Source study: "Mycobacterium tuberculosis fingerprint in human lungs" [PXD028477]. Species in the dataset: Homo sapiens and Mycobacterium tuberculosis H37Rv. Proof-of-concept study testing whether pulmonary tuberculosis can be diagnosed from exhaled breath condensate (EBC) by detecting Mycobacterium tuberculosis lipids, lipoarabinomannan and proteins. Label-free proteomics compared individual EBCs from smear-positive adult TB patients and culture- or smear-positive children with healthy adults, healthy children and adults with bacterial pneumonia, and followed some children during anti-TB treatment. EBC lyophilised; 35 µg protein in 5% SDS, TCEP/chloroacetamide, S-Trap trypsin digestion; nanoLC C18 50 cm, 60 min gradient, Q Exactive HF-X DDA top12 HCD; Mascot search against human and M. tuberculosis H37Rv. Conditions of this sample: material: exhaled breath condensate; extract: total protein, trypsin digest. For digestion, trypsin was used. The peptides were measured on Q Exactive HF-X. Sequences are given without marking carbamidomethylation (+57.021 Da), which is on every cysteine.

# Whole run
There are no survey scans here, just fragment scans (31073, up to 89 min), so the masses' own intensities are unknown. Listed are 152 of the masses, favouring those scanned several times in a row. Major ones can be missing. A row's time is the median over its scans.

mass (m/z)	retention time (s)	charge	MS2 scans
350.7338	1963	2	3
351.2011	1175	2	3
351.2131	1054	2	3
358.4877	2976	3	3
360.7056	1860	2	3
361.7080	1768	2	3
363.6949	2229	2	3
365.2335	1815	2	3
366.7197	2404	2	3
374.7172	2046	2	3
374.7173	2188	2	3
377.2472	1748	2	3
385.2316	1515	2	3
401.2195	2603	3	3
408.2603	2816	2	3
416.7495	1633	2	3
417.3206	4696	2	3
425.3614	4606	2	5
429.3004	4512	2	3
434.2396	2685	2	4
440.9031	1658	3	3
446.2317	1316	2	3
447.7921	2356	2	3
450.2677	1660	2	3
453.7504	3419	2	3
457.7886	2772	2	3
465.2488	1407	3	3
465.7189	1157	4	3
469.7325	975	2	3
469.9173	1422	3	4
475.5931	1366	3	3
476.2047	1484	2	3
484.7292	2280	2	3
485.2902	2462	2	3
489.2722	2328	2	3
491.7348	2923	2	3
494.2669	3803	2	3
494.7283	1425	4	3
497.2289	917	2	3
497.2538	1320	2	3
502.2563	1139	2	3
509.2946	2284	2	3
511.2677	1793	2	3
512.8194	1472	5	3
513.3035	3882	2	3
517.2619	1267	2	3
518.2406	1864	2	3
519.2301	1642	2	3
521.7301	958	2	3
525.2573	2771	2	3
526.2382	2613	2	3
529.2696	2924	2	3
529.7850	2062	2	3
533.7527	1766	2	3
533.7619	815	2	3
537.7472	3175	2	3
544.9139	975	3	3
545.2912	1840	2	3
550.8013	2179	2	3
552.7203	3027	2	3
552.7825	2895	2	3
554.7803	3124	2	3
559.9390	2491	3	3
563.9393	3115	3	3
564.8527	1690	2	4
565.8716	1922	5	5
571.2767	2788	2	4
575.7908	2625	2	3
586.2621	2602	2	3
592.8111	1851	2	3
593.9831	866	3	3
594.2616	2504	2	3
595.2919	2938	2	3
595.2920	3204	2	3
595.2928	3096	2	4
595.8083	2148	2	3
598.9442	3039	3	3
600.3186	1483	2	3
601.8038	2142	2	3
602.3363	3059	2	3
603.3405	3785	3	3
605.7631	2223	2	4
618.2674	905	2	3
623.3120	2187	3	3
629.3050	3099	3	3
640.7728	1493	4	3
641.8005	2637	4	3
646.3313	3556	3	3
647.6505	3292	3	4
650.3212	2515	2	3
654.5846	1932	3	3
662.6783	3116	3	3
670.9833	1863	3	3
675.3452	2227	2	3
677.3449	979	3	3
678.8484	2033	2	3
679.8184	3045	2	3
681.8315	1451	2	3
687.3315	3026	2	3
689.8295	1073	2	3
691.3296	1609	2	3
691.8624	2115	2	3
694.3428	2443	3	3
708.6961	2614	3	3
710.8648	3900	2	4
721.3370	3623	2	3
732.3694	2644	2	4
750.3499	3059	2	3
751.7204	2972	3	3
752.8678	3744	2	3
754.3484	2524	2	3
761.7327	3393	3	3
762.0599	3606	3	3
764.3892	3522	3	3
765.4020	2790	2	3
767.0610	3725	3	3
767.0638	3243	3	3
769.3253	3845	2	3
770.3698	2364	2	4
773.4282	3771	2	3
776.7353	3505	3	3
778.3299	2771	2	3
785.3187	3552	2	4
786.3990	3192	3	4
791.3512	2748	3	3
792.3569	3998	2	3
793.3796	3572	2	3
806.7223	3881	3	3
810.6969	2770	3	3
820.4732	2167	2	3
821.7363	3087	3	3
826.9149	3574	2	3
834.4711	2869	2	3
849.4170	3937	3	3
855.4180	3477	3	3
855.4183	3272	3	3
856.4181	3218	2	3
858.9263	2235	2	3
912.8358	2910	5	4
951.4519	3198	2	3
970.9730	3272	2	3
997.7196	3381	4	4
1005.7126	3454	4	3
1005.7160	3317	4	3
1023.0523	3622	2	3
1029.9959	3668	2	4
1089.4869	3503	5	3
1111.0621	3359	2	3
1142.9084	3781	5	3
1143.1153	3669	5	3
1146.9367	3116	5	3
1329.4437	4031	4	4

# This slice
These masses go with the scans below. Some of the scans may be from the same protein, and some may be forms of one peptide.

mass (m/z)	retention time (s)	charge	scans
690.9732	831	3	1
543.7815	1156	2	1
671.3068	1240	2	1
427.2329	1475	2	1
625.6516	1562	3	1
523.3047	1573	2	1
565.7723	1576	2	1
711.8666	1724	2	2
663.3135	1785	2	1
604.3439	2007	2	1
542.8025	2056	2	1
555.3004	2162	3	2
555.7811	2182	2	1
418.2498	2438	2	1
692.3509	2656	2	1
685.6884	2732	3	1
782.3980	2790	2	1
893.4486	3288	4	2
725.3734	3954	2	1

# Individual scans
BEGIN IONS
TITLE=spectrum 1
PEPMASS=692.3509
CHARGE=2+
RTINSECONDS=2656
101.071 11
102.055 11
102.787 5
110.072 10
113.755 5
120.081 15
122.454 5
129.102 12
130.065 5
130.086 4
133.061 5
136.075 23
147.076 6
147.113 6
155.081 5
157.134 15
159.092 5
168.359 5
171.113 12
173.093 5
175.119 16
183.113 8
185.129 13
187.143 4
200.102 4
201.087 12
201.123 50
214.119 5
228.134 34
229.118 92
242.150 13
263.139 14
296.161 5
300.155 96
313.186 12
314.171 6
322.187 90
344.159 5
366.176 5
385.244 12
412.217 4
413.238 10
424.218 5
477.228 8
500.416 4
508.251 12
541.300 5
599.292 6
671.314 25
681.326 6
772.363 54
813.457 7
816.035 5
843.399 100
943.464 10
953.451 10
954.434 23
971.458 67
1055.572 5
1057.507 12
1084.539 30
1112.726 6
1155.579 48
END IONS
Peptide candidates:
1. VEALQATYADFR	firm
From: Coproheme decarboxylase (chdC, P9WL45, Mycobacterium tuberculosis)
Peak identities: 101.071 = Q immonium; 102.055 = E immonium; 120.081 = F immonium; 136.075 = Y immonium; 155.081 = AT-H2O internal; 157.134 = AL-CO internal; 173.093 = AT internal; 175.119 = y1; 185.129 = AL internal; 200.102 = QA internal; 201.087 = EA internal; 201.123 = a2; 229.118 = b2; 242.150 = LQ internal; 296.161 = EAL-H2O internal; 300.155 = b3; 313.186 = ALQ internal; 314.171 = EAL internal; 322.187 = y2; 385.244 = a4; 413.238 = b4; 477.228 = y8-H2O²⁺; 508.251 = y4; 541.300 = b5; 671.314 = y5; 772.363 = y6; 843.399 = y7; 953.451 = y8-H2O; 954.434 = y8-NH3; 971.458 = y8; 1084.539 = y9; 1155.579 = y10

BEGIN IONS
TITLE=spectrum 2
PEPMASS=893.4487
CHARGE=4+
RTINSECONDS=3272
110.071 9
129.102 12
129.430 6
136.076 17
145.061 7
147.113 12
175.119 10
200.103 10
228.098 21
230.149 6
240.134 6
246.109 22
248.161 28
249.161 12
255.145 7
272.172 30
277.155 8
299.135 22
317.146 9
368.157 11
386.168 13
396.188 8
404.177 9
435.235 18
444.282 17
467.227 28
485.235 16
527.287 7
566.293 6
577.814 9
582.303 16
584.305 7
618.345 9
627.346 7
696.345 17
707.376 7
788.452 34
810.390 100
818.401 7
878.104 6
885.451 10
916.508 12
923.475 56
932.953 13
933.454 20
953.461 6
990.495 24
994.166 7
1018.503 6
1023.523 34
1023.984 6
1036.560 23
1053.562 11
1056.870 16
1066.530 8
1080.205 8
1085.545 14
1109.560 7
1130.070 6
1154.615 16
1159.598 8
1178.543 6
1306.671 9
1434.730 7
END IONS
Peptide candidates: no confident match

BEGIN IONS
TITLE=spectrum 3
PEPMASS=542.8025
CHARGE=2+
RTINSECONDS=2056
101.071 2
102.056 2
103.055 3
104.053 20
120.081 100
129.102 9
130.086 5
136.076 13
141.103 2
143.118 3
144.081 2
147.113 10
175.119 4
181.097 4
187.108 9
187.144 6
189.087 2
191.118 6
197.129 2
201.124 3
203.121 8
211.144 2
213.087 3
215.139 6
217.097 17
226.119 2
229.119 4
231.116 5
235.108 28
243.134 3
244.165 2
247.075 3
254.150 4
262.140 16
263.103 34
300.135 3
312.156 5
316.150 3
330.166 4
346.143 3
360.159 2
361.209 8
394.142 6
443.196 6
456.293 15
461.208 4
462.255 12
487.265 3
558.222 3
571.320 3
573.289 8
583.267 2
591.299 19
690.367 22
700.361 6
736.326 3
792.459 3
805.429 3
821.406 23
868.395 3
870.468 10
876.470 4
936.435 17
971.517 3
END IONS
Peptide candidates:
1. ITGIEDPALR	good
From: Probable CDP-diacylglycerol pyrophosphatase (cdh, P9WPG9, Mycobacterium tuberculosis)
Peak identities: 102.056 = E immonium; 175.119 = y1; 187.144 = a2; 197.129 = b2-H2O; 215.139 = b2; 244.165 = a3; 254.150 = b3-H2O; 456.293 = y4; 571.320 = y5; 700.361 = y6; 870.468 = y8; 971.517 = y9
Likely interfering peptide: FDMVETVDK (2+, m/z 542.26): 147.113 = y1; 262.140 = y2; 263.103 = b2; 361.209 = y3; 394.142 = b3; 462.255 = y4; 591.299 = y5; 690.367 = y6; 821.406 = y7; 936.435 = y8

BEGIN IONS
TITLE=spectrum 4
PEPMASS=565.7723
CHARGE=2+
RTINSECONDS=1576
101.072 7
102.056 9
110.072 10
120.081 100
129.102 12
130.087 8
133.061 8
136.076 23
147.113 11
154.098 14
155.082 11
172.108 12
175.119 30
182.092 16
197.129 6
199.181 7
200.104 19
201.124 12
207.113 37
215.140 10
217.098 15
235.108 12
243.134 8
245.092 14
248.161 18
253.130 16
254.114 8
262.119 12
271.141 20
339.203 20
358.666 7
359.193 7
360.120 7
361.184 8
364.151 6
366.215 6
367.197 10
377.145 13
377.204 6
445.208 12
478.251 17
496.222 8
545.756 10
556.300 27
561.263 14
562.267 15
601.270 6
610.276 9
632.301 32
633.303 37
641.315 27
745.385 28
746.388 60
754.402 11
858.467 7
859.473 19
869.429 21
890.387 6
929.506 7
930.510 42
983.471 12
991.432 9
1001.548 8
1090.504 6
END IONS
Peptide candidates:
1. FNDLYTETK	firm
From: 3 beta-hydroxysteroid dehydrogenase/Delta 5-->4-isomerase (Rv1106c, P9WQP7, Mycobacterium tuberculosis)
Peak identities: 102.056 = E immonium; 120.081 = F immonium; 129.102 = y1-H2O; 130.087 = y1-NH3; 136.076 = Y immonium; 147.113 = y1; 245.092 = b2-NH3; 248.161 = y2; 262.119 = b2; 359.193 = y3-H2O; 360.120 = b3-NH3; 377.145 = b3; 377.204 = y3; 478.251 = y4; 641.315 = y5; 754.402 = y6; 869.429 = y7; 983.471 = y8
Likely interfering peptide: QAAILAAEADR (2+, m/z 564.81): 175.119 = y1; 200.104 = b2; 271.141 = b3; 361.184 = y3; 561.263 = y5; 632.301 = y6; 745.385 = y7; 858.467 = y8; 929.506 = y9

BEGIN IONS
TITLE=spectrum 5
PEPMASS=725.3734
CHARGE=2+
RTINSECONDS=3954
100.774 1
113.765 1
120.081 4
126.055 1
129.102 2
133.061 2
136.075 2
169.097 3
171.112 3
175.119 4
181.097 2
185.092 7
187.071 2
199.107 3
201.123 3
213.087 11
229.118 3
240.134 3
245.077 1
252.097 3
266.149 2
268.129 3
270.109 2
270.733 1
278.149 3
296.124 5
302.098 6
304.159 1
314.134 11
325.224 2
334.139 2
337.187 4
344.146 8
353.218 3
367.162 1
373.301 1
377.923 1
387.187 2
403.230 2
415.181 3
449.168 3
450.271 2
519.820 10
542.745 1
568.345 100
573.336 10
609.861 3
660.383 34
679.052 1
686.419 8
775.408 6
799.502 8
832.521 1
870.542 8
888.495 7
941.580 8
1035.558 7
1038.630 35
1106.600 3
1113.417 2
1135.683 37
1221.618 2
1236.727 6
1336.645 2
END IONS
Peptide candidates:
1. IDDAFLDPLQFR	firm
From: Uncharacterized protein Rv2411c (Rv2411c, P9WLA9, Mycobacterium tuberculosis)
Peak identities: 120.081 = F immonium; 175.119 = y1; 201.123 = a2; 229.118 = b2; 344.146 = b3; 387.187 = a4; 415.181 = b4; 660.383 = y5; 775.408 = y6; 888.495 = y7; 1035.558 = y8; 1106.600 = y9; 1221.618 = y10; 1336.645 = y11

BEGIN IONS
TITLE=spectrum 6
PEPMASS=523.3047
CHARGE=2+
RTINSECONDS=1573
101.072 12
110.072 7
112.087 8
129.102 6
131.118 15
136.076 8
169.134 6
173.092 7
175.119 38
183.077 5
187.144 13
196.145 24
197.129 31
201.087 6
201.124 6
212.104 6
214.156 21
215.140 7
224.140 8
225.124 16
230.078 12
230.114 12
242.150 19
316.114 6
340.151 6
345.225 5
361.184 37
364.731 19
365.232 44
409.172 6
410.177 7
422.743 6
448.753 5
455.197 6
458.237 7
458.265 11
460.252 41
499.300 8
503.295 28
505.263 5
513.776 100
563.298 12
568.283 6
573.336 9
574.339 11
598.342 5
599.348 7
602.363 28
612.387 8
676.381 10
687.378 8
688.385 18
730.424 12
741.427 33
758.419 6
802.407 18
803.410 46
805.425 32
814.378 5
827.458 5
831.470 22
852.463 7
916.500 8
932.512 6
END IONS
Peptide candidates:
1. LTTQVSLAGR	firm
From: Ribonuclease E (rne, P71905, Mycobacterium tuberculosis)
Peak identities: 101.072 = Q immonium; 112.087 = R-NH3 immonium; 175.119 = y1; 187.144 = a2; 197.129 = b2-H2O; 215.140 = b2; 503.295 = y5; 602.363 = y6; 730.424 = y7; 831.470 = y8; 932.512 = y9
Likely interfering peptide: QLDNIVGER (2+, m/z 522.28): 242.150 = b2; 361.184 = y3; 460.252 = y4; 573.336 = y5; 687.378 = y6; 802.407 = y7

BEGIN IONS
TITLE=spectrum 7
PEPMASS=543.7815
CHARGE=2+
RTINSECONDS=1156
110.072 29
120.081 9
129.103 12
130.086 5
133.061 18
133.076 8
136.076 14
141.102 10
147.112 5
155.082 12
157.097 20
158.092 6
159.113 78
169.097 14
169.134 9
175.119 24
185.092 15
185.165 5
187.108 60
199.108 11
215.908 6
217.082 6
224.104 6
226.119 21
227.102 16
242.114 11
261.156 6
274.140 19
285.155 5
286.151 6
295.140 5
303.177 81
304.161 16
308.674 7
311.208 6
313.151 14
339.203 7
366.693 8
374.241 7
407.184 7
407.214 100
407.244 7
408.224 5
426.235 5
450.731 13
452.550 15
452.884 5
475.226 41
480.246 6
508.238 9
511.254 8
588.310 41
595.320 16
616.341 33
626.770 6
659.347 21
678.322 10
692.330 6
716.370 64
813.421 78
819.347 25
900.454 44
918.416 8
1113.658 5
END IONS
Peptide candidates:
1. SVSPGALGDQR	firm
From: Coproheme decarboxylase (chdC, P9WL45, Mycobacterium tuberculosis)
Peak identities: 155.082 = PG internal; 157.097 = SP-CO internal; 158.092 = y1-NH3; 159.113 = a2; 169.097 = b2-H2O; 175.119 = y1; 185.092 = SP internal; 187.108 = b2; 224.104 = SPG-H2O internal; 226.119 = PGA internal; 242.114 = SPG internal; 274.140 = b3; 286.151 = y2-NH3; 303.177 = y2; 313.151 = SPGA internal; 339.203 = PGAL internal; 407.214 = y8²⁺; 450.731 = y9²⁺; 475.226 = y4; 511.254 = PGALGD internal; 588.310 = y5; 659.347 = y6; 716.370 = y7; 813.421 = y8; 900.454 = y9

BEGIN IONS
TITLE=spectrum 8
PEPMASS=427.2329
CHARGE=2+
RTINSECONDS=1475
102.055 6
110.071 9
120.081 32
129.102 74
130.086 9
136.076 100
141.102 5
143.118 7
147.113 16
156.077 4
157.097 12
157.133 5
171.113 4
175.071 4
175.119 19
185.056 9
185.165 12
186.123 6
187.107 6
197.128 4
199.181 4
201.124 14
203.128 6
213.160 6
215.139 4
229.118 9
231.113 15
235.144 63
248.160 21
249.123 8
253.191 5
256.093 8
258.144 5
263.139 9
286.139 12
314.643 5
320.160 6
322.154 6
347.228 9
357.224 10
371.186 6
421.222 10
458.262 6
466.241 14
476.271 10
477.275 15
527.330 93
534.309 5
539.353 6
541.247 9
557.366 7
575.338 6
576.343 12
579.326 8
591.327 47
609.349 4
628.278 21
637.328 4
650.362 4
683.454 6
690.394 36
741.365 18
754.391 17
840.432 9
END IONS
Peptide candidates:
1. VYGLVM(ox)R	firm
From: ECF RNA polymerase sigma factor SigK (sigK, P9WGH7, Mycobacterium tuberculosis)
Peak identities: 136.076 = Y immonium; 175.119 = y1; 235.144 = a2; 263.139 = b2; 320.160 = b3; 322.154 = y2; 357.224 = y3-CH4SO; 421.222 = y3; 527.330 = y5-CH4SO; 534.309 = y4; 591.327 = y5; 690.394 = y6-CH4SO; 754.391 = y6

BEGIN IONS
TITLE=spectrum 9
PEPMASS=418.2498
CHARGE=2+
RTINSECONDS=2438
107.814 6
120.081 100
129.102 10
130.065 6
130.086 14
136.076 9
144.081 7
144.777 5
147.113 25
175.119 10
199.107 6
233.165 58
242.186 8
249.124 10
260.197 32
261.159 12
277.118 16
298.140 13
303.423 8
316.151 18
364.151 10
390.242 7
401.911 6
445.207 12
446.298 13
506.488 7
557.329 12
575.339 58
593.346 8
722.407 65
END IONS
Peptide candidates:
1. LFESVLK	good
From: 3 beta-hydroxysteroid dehydrogenase/Delta 5-->4-isomerase (Rv1106c, P9WQP7, Mycobacterium tuberculosis)
Peak identities: 120.081 = F immonium; 129.102 = y1-H2O; 130.086 = y1-NH3; 147.113 = y1; 233.165 = a2; 242.186 = y2-H2O; 249.124 = FE-CO internal; 260.197 = y2; 261.159 = b2; 277.118 = FE internal; 298.140 = ESV-H2O internal; 316.151 = ESV internal; 364.151 = FES internal; 446.298 = y4; 557.329 = y5-H2O; 575.339 = y5; 722.407 = y6

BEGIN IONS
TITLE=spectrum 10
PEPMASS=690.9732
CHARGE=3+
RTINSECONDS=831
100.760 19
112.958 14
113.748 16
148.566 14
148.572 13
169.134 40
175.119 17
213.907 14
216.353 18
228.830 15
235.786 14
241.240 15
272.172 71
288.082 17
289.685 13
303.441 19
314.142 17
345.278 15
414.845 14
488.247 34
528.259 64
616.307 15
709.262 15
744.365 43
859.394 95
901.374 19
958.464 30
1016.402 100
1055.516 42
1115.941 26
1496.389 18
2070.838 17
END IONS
Peptide candidates:
1. GRGEQGGSDGDPVDQQSEPR	firm
From: Ribonuclease E (rne, P71905, Mycobacterium tuberculosis)
Peak identities: 175.119 = y1; 272.172 = y2; 288.082 = DGD internal; 488.247 = y4; 528.259 = b5; 616.307 = y5; 744.365 = y6; 859.394 = y7; 901.374 = b10; 958.464 = y8; 1016.402 = b11; 1055.516 = y9

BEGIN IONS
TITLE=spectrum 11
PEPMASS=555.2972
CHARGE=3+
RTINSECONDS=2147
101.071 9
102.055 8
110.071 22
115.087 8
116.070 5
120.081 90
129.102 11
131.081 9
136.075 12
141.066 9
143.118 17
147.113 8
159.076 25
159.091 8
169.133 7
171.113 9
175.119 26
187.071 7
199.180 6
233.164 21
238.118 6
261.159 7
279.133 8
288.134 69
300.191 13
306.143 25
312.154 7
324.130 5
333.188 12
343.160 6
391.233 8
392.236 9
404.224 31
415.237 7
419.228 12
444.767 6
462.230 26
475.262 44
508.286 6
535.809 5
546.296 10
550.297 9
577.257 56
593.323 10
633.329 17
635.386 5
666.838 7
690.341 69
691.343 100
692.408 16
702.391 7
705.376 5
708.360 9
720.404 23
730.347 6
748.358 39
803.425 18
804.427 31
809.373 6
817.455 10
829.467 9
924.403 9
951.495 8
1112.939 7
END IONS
Peptide candidates:
1. GILLHADPVDSAAATGR	firm
From: Ribonuclease E (rne, P71905, Mycobacterium tuberculosis)
Peak identities: 110.071 = H immonium; 143.118 = a2; 171.113 = b2; 175.119 = y1; 312.154 = DPV internal; 324.130 = HAD internal; 333.188 = y3; 404.224 = y4; 475.262 = y5; 546.296 = y6; 633.329 = y7; 692.408 = a7; 702.391 = b7-H2O; 720.404 = b7; 730.347 = y8-H2O; 748.358 = y8; 817.455 = b8

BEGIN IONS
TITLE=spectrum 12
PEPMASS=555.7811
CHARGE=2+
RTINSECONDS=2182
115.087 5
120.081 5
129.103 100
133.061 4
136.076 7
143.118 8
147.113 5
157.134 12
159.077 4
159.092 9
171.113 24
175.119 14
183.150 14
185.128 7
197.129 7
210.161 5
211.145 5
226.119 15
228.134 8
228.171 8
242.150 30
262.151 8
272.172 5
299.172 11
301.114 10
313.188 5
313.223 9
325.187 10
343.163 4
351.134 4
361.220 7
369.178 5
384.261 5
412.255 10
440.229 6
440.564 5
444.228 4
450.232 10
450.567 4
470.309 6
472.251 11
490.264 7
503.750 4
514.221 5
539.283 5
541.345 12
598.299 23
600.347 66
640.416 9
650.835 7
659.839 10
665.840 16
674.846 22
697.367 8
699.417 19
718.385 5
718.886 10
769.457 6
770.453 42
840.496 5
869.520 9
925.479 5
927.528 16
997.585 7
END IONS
Peptide candidates:
1. ANDLVPYYR	good
From: Probable membrane protein (Rv2799, I6XFB7, Mycobacterium tuberculosis)
Peak identities: 136.076 = Y immonium; 175.119 = y1; 301.114 = b3; 598.299 = y4; 697.367 = y5; 925.479 = y7

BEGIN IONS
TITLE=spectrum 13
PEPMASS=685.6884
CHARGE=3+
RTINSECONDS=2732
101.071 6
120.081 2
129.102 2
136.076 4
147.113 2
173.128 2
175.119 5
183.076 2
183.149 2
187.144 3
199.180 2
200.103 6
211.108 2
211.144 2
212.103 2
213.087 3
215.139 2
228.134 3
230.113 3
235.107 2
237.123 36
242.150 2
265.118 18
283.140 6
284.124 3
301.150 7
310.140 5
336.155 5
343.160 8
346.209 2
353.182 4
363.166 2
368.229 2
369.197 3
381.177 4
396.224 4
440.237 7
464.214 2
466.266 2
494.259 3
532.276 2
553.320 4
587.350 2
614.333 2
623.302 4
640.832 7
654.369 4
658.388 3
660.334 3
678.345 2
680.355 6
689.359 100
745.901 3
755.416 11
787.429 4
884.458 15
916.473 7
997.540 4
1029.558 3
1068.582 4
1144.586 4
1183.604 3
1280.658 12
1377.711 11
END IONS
Peptide candidates:
1. TYAQTLPPDAIETTIAGHR	firm
From: Probable membrane protein (Rv2799, I6XFB7, Mycobacterium tuberculosis)
Peak identities: 101.071 = Q immonium; 136.076 = Y immonium; 175.119 = y1; 183.149 = LP-CO internal; 187.144 = TL-CO internal; 200.103 = AQ internal; 211.144 = LP internal; 212.103 = QT-H2O internal; 213.087 = PD internal; 215.139 = TL internal; 230.113 = QT internal; 235.107 = YA internal; 237.123 = a2; 242.150 = IAG internal; 265.118 = b2; 283.140 = AQT-H2O internal; 284.124 = PDA internal; 301.150 = AQT internal; 310.140 = PPD internal; 336.155 = b3; 363.166 = YAQ internal; 369.197 = y3; 381.177 = PPDA internal; 440.237 = y4; 464.214 = b4; 494.259 = PPDAI internal; 553.320 = y5; 623.302 = PPDAIE internal; 640.832 = y12²⁺; 654.369 = y6; 660.334 = b6-H2O; 678.345 = b6; 680.355 = y13-H2O²⁺; 689.359 = y13²⁺; 745.901 = y14²⁺; 755.416 = y7; 884.458 = y8; 997.540 = y9; 1068.582 = y10; 1183.604 = y11; 1280.658 = y12; 1377.711 = y13
Likely interfering peptide: LNDLEEALQQAK (2+, m/z 686.36): 147.113 = y1; 228.134 = b2; 343.160 = b3; 346.209 = y3; 587.350 = y5; 658.388 = y6; 787.429 = y7; 916.473 = y8; 1029.558 = y9; 1144.586 = y10

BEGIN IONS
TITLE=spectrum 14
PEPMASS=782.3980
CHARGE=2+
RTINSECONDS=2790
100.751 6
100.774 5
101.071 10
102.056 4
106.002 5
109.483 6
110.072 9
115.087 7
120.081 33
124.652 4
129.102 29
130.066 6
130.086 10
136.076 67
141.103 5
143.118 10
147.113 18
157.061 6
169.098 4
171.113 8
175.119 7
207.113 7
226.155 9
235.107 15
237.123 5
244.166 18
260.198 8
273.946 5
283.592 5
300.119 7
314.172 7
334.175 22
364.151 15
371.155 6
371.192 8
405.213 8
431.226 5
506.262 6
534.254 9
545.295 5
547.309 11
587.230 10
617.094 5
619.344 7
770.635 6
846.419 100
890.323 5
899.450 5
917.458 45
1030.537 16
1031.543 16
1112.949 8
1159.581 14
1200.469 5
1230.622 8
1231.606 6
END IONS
Peptide candidates:
1. GIYAELAPSDASELK	firm
From: Uncharacterized protein Rv2411c (Rv2411c, P9WLA9, Mycobacterium tuberculosis)
Peak identities: 102.056 = E immonium; 129.102 = y1-H2O; 130.086 = y1-NH3; 136.076 = Y immonium; 141.103 = AP-CO internal; 143.118 = a2; 147.113 = y1; 169.098 = AP internal; 171.113 = b2; 207.113 = YA-CO internal; 235.107 = YA internal; 260.198 = y2; 300.119 = PSD internal; 314.172 = AEL internal; 334.175 = b3; 364.151 = YAE internal; 371.155 = APSD internal; 405.213 = b4; 506.262 = a5; 534.254 = b5; 547.309 = y5; 587.230 = PSDASE internal; 846.419 = y8; 899.450 = y9-H2O; 917.458 = y9; 1030.537 = y10; 1031.543 = y10 13C; 1159.581 = y11; 1230.622 = y12

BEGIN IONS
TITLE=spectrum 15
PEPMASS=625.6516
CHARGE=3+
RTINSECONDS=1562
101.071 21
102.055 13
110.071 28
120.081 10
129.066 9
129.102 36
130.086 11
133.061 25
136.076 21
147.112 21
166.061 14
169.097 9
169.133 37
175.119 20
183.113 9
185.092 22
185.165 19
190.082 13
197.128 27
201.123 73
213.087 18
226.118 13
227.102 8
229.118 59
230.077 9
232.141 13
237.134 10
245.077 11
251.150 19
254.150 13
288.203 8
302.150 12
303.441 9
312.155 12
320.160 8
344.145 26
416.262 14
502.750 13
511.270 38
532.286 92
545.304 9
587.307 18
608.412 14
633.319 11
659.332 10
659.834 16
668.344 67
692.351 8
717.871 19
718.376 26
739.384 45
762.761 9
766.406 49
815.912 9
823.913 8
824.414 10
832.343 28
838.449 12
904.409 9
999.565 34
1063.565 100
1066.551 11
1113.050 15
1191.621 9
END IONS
Peptide candidates:
1. VEDPVGSQPQVGHEAIGR	firm
From: Conserved protein (Rv2042c, O53486, Mycobacterium tuberculosis)
Peak identities: 101.071 = Q immonium; 102.055 = E immonium; 110.071 = H immonium; 169.133 = PV-CO internal; 175.119 = y1; 185.092 = DP-CO internal; 197.128 = PV internal; 201.123 = a2; 213.087 = DP internal; 226.118 = QP internal; 229.118 = b2; 232.141 = y2; 245.077 = ED internal; 254.150 = PVG internal; 312.155 = DPV internal; 344.145 = b3; 416.262 = y4; 511.270 = y15³⁺; 532.286 = y10²⁺; 545.304 = y5; 587.307 = y11-H2O²⁺; 659.332 = y13-H2O²⁺; 659.834 = y13-NH3²⁺; 668.344 = y13²⁺; 717.871 = y14²⁺; 718.376 = y14²⁺ 13C; 739.384 = y7; 766.406 = y15²⁺; 823.913 = y16²⁺; 824.414 = y16²⁺ 13C; 838.449 = y8; 1063.565 = y10; 1191.621 = y11

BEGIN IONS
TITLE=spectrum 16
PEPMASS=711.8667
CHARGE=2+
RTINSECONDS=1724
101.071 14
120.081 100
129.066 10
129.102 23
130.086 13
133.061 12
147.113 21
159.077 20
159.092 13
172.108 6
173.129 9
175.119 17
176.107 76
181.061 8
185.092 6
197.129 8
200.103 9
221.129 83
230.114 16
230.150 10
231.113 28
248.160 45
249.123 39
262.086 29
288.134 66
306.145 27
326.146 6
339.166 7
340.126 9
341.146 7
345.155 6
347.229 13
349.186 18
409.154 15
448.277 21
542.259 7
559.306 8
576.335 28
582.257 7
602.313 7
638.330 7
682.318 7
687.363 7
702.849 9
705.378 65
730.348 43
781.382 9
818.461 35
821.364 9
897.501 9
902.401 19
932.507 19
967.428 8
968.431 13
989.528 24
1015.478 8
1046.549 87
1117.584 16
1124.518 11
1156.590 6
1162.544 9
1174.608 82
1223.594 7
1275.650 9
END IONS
Peptide candidates:
1. FTGAGGNLEQTVTK	firm
From: Ribonuclease E (rne, P71905, Mycobacterium tuberculosis)
Peak identities: 101.071 = Q immonium; 120.081 = F immonium; 129.066 = GA internal; 129.102 = y1-H2O; 130.086 = y1-NH3; 147.113 = y1; 159.077 = TG internal; 221.129 = a2; 230.114 = QT internal; 230.150 = y2-H2O; 231.113 = b2-H2O; 248.160 = y2; 249.123 = b2; 288.134 = b3-H2O; 306.145 = b3; 347.229 = y3; 448.277 = y4; 576.335 = y5; 638.330 = y13²⁺; 687.363 = y6-H2O; 705.378 = y6; 818.461 = y7; 932.507 = y8; 989.528 = y9; 1046.549 = y10; 1117.584 = y11; 1156.590 = y12-H2O; 1174.608 = y12; 1275.650 = y13

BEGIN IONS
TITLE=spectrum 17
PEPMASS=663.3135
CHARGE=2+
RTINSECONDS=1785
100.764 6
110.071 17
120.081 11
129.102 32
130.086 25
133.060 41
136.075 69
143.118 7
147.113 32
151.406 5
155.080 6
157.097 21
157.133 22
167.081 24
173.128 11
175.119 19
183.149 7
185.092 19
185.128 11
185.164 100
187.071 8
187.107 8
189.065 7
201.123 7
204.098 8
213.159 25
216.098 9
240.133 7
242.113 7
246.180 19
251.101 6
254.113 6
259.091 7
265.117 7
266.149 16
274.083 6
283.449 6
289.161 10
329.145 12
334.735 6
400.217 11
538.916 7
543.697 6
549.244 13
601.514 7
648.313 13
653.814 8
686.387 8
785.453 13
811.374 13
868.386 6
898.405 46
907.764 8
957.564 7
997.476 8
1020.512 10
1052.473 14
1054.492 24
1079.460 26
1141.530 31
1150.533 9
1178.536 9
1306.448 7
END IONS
Peptide candidates:
1. SPSGVSYVMENR	firm
From: Uncharacterized protein Rv2411c (Rv2411c, P9WLA9, Mycobacterium tuberculosis)
Peak identities: 136.075 = Y immonium; 157.097 = a2; 167.081 = b2-H2O; 175.119 = y1; 185.092 = b2; 242.113 = PSG internal; 254.113 = b3-H2O; 289.161 = y2; 329.145 = b4; 549.244 = y4; 648.313 = y5; 811.374 = y6; 898.405 = y7; 997.476 = y8; 1054.492 = y9; 1141.530 = y10

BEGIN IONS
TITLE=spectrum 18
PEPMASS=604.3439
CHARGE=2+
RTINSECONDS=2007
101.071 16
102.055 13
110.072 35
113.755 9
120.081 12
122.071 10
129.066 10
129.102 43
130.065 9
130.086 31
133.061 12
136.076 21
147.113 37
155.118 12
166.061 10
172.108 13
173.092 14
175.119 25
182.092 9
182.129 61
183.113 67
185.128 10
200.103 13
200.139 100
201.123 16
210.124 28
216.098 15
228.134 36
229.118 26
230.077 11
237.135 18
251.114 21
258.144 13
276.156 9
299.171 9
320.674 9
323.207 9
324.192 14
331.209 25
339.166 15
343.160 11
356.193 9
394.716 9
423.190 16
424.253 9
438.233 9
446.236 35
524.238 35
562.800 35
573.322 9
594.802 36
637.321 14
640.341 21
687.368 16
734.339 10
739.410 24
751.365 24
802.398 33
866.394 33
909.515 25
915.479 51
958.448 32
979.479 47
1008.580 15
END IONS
Peptide candidates:
1. QAVGIVPPN(deam)GVR	firm
From: Uncharacterized protein Rv2411c (Rv2411c, P9WLA9, Mycobacterium tuberculosis)
Peak identities: 101.071 = a1; 172.108 = a2; 175.119 = y1; 182.092 = b2-H2O; 200.103 = b2; 299.171 = b3; 320.674 = y6²⁺; 331.209 = y3; 339.166 = b4-NH3; 356.193 = b4; 446.236 = y4; 640.341 = y6; 739.410 = y7; 909.515 = y9; 1008.580 = y10

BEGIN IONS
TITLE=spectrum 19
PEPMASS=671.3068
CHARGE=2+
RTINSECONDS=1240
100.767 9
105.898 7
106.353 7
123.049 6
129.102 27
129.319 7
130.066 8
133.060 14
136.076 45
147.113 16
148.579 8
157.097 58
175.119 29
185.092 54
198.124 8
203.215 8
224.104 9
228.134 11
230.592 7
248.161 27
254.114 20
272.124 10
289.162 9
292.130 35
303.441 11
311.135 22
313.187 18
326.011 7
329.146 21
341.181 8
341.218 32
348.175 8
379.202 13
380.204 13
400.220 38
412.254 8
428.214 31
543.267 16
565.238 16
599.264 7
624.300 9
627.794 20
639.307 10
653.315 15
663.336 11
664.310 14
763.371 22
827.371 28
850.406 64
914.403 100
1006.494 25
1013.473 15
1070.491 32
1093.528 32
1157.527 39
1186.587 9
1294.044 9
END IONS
Compared with scan 17, this peptide measures about 15.99 Da heavier. Shared peaks include that scan's b2, b4, y1 and y2. Moved by the same mass: scan 17's y4 to 565.238, y5 to 664.310, y6 to 827.371, y7 to 914.403, y8 to 1013.473.
Peptide candidates:
1. SPSGVSYVM(ox)ENR	firm
From: Uncharacterized protein Rv2411c (Rv2411c, P9WLA9, Mycobacterium tuberculosis)
Peak identities: 136.076 = Y immonium; 157.097 = a2; 175.119 = y1; 185.092 = b2; 254.114 = b3-H2O; 272.124 = b3; 289.162 = y2; 311.135 = b4-H2O; 329.146 = b4; 341.181 = PSGV internal; 400.220 = a5; 428.214 = b5; 565.238 = y4; 627.794 = y11²⁺; 639.307 = p-CH4SO²⁺; 664.310 = y5; 763.371 = y6-CH4SO; 827.371 = y6; 850.406 = y7-CH4SO; 914.403 = y7; 1006.494 = y9-CH4SO; 1013.473 = y8; 1070.491 = y9; 1093.528 = y10-CH4SO; 1157.527 = y10

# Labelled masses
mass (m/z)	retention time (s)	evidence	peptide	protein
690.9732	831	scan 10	GRGEQGGSDGDPVDQQSEPR	rne
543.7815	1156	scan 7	SVSPGALGDQR	chdC
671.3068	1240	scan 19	SPSGVSYVM(ox)ENR	Rv2411c
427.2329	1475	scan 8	VYGLVM(ox)R	sigK
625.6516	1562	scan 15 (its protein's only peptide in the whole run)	VEDPVGSQPQVGHEAIGR	Conserved protein (O53486) (rests on one peptide)
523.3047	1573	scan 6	LTTQVSLAGR	rne
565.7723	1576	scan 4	FNDLYTETK	Rv1106c
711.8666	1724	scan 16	FTGAGGNLEQTVTK	rne
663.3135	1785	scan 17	SPSGVSYVMENR	Rv2411c
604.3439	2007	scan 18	QAVGIVPPN(deam)GVR	Rv2411c
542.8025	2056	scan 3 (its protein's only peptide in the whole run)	ITGIEDPALR	cdh (rests on one peptide)
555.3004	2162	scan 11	GILLHADPVDSAAATGR	rne
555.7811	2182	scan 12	ANDLVPYYR	Probable membrane protein (I6XFB7)
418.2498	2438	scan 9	LFESVLK	Rv1106c
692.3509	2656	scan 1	VEALQATYADFR	chdC
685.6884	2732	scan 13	TYAQTLPPDAIETTIAGHR	Probable membrane protein (I6XFB7)
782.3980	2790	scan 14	GIYAELAPSDASELK	Rv2411c
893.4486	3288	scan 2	unknown	-
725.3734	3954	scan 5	IDDAFLDPLQFR	Rv2411c

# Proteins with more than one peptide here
- Scans 1 and 7: 2 peptides of Coproheme decarboxylase (chdC, P9WL45, Mycobacterium tuberculosis). These scans cover residues 22-32 and 77-88 of its 231 residues.
- Scans 4 and 9: 2 peptides of 3 beta-hydroxysteroid dehydrogenase/Delta 5-->4-isomerase (Rv1106c, P9WQP7, Mycobacterium tuberculosis). These scans cover residues 154-162 and 200-206 of its 370 residues.
- Scans 5, 14, 17, 18 and 19: 4 peptides of Uncharacterized protein Rv2411c (Rv2411c, P9WLA9, Mycobacterium tuberculosis). These scans cover residues 54-68, 155-166, 191-202 and 302-313 of its 551 residues.
- Scans 6, 10, 11 and 16: 4 peptides of Ribonuclease E (rne, P71905, Mycobacterium tuberculosis). These scans cover residues 170-189, 450-459, 653-666 and 756-772 of its 953 residues.
- Scans 12 and 13: 2 peptides of Probable membrane protein (Rv2799, I6XFB7, Mycobacterium tuberculosis). These scans cover residues 126-144 and 200-208 of its 209 residues.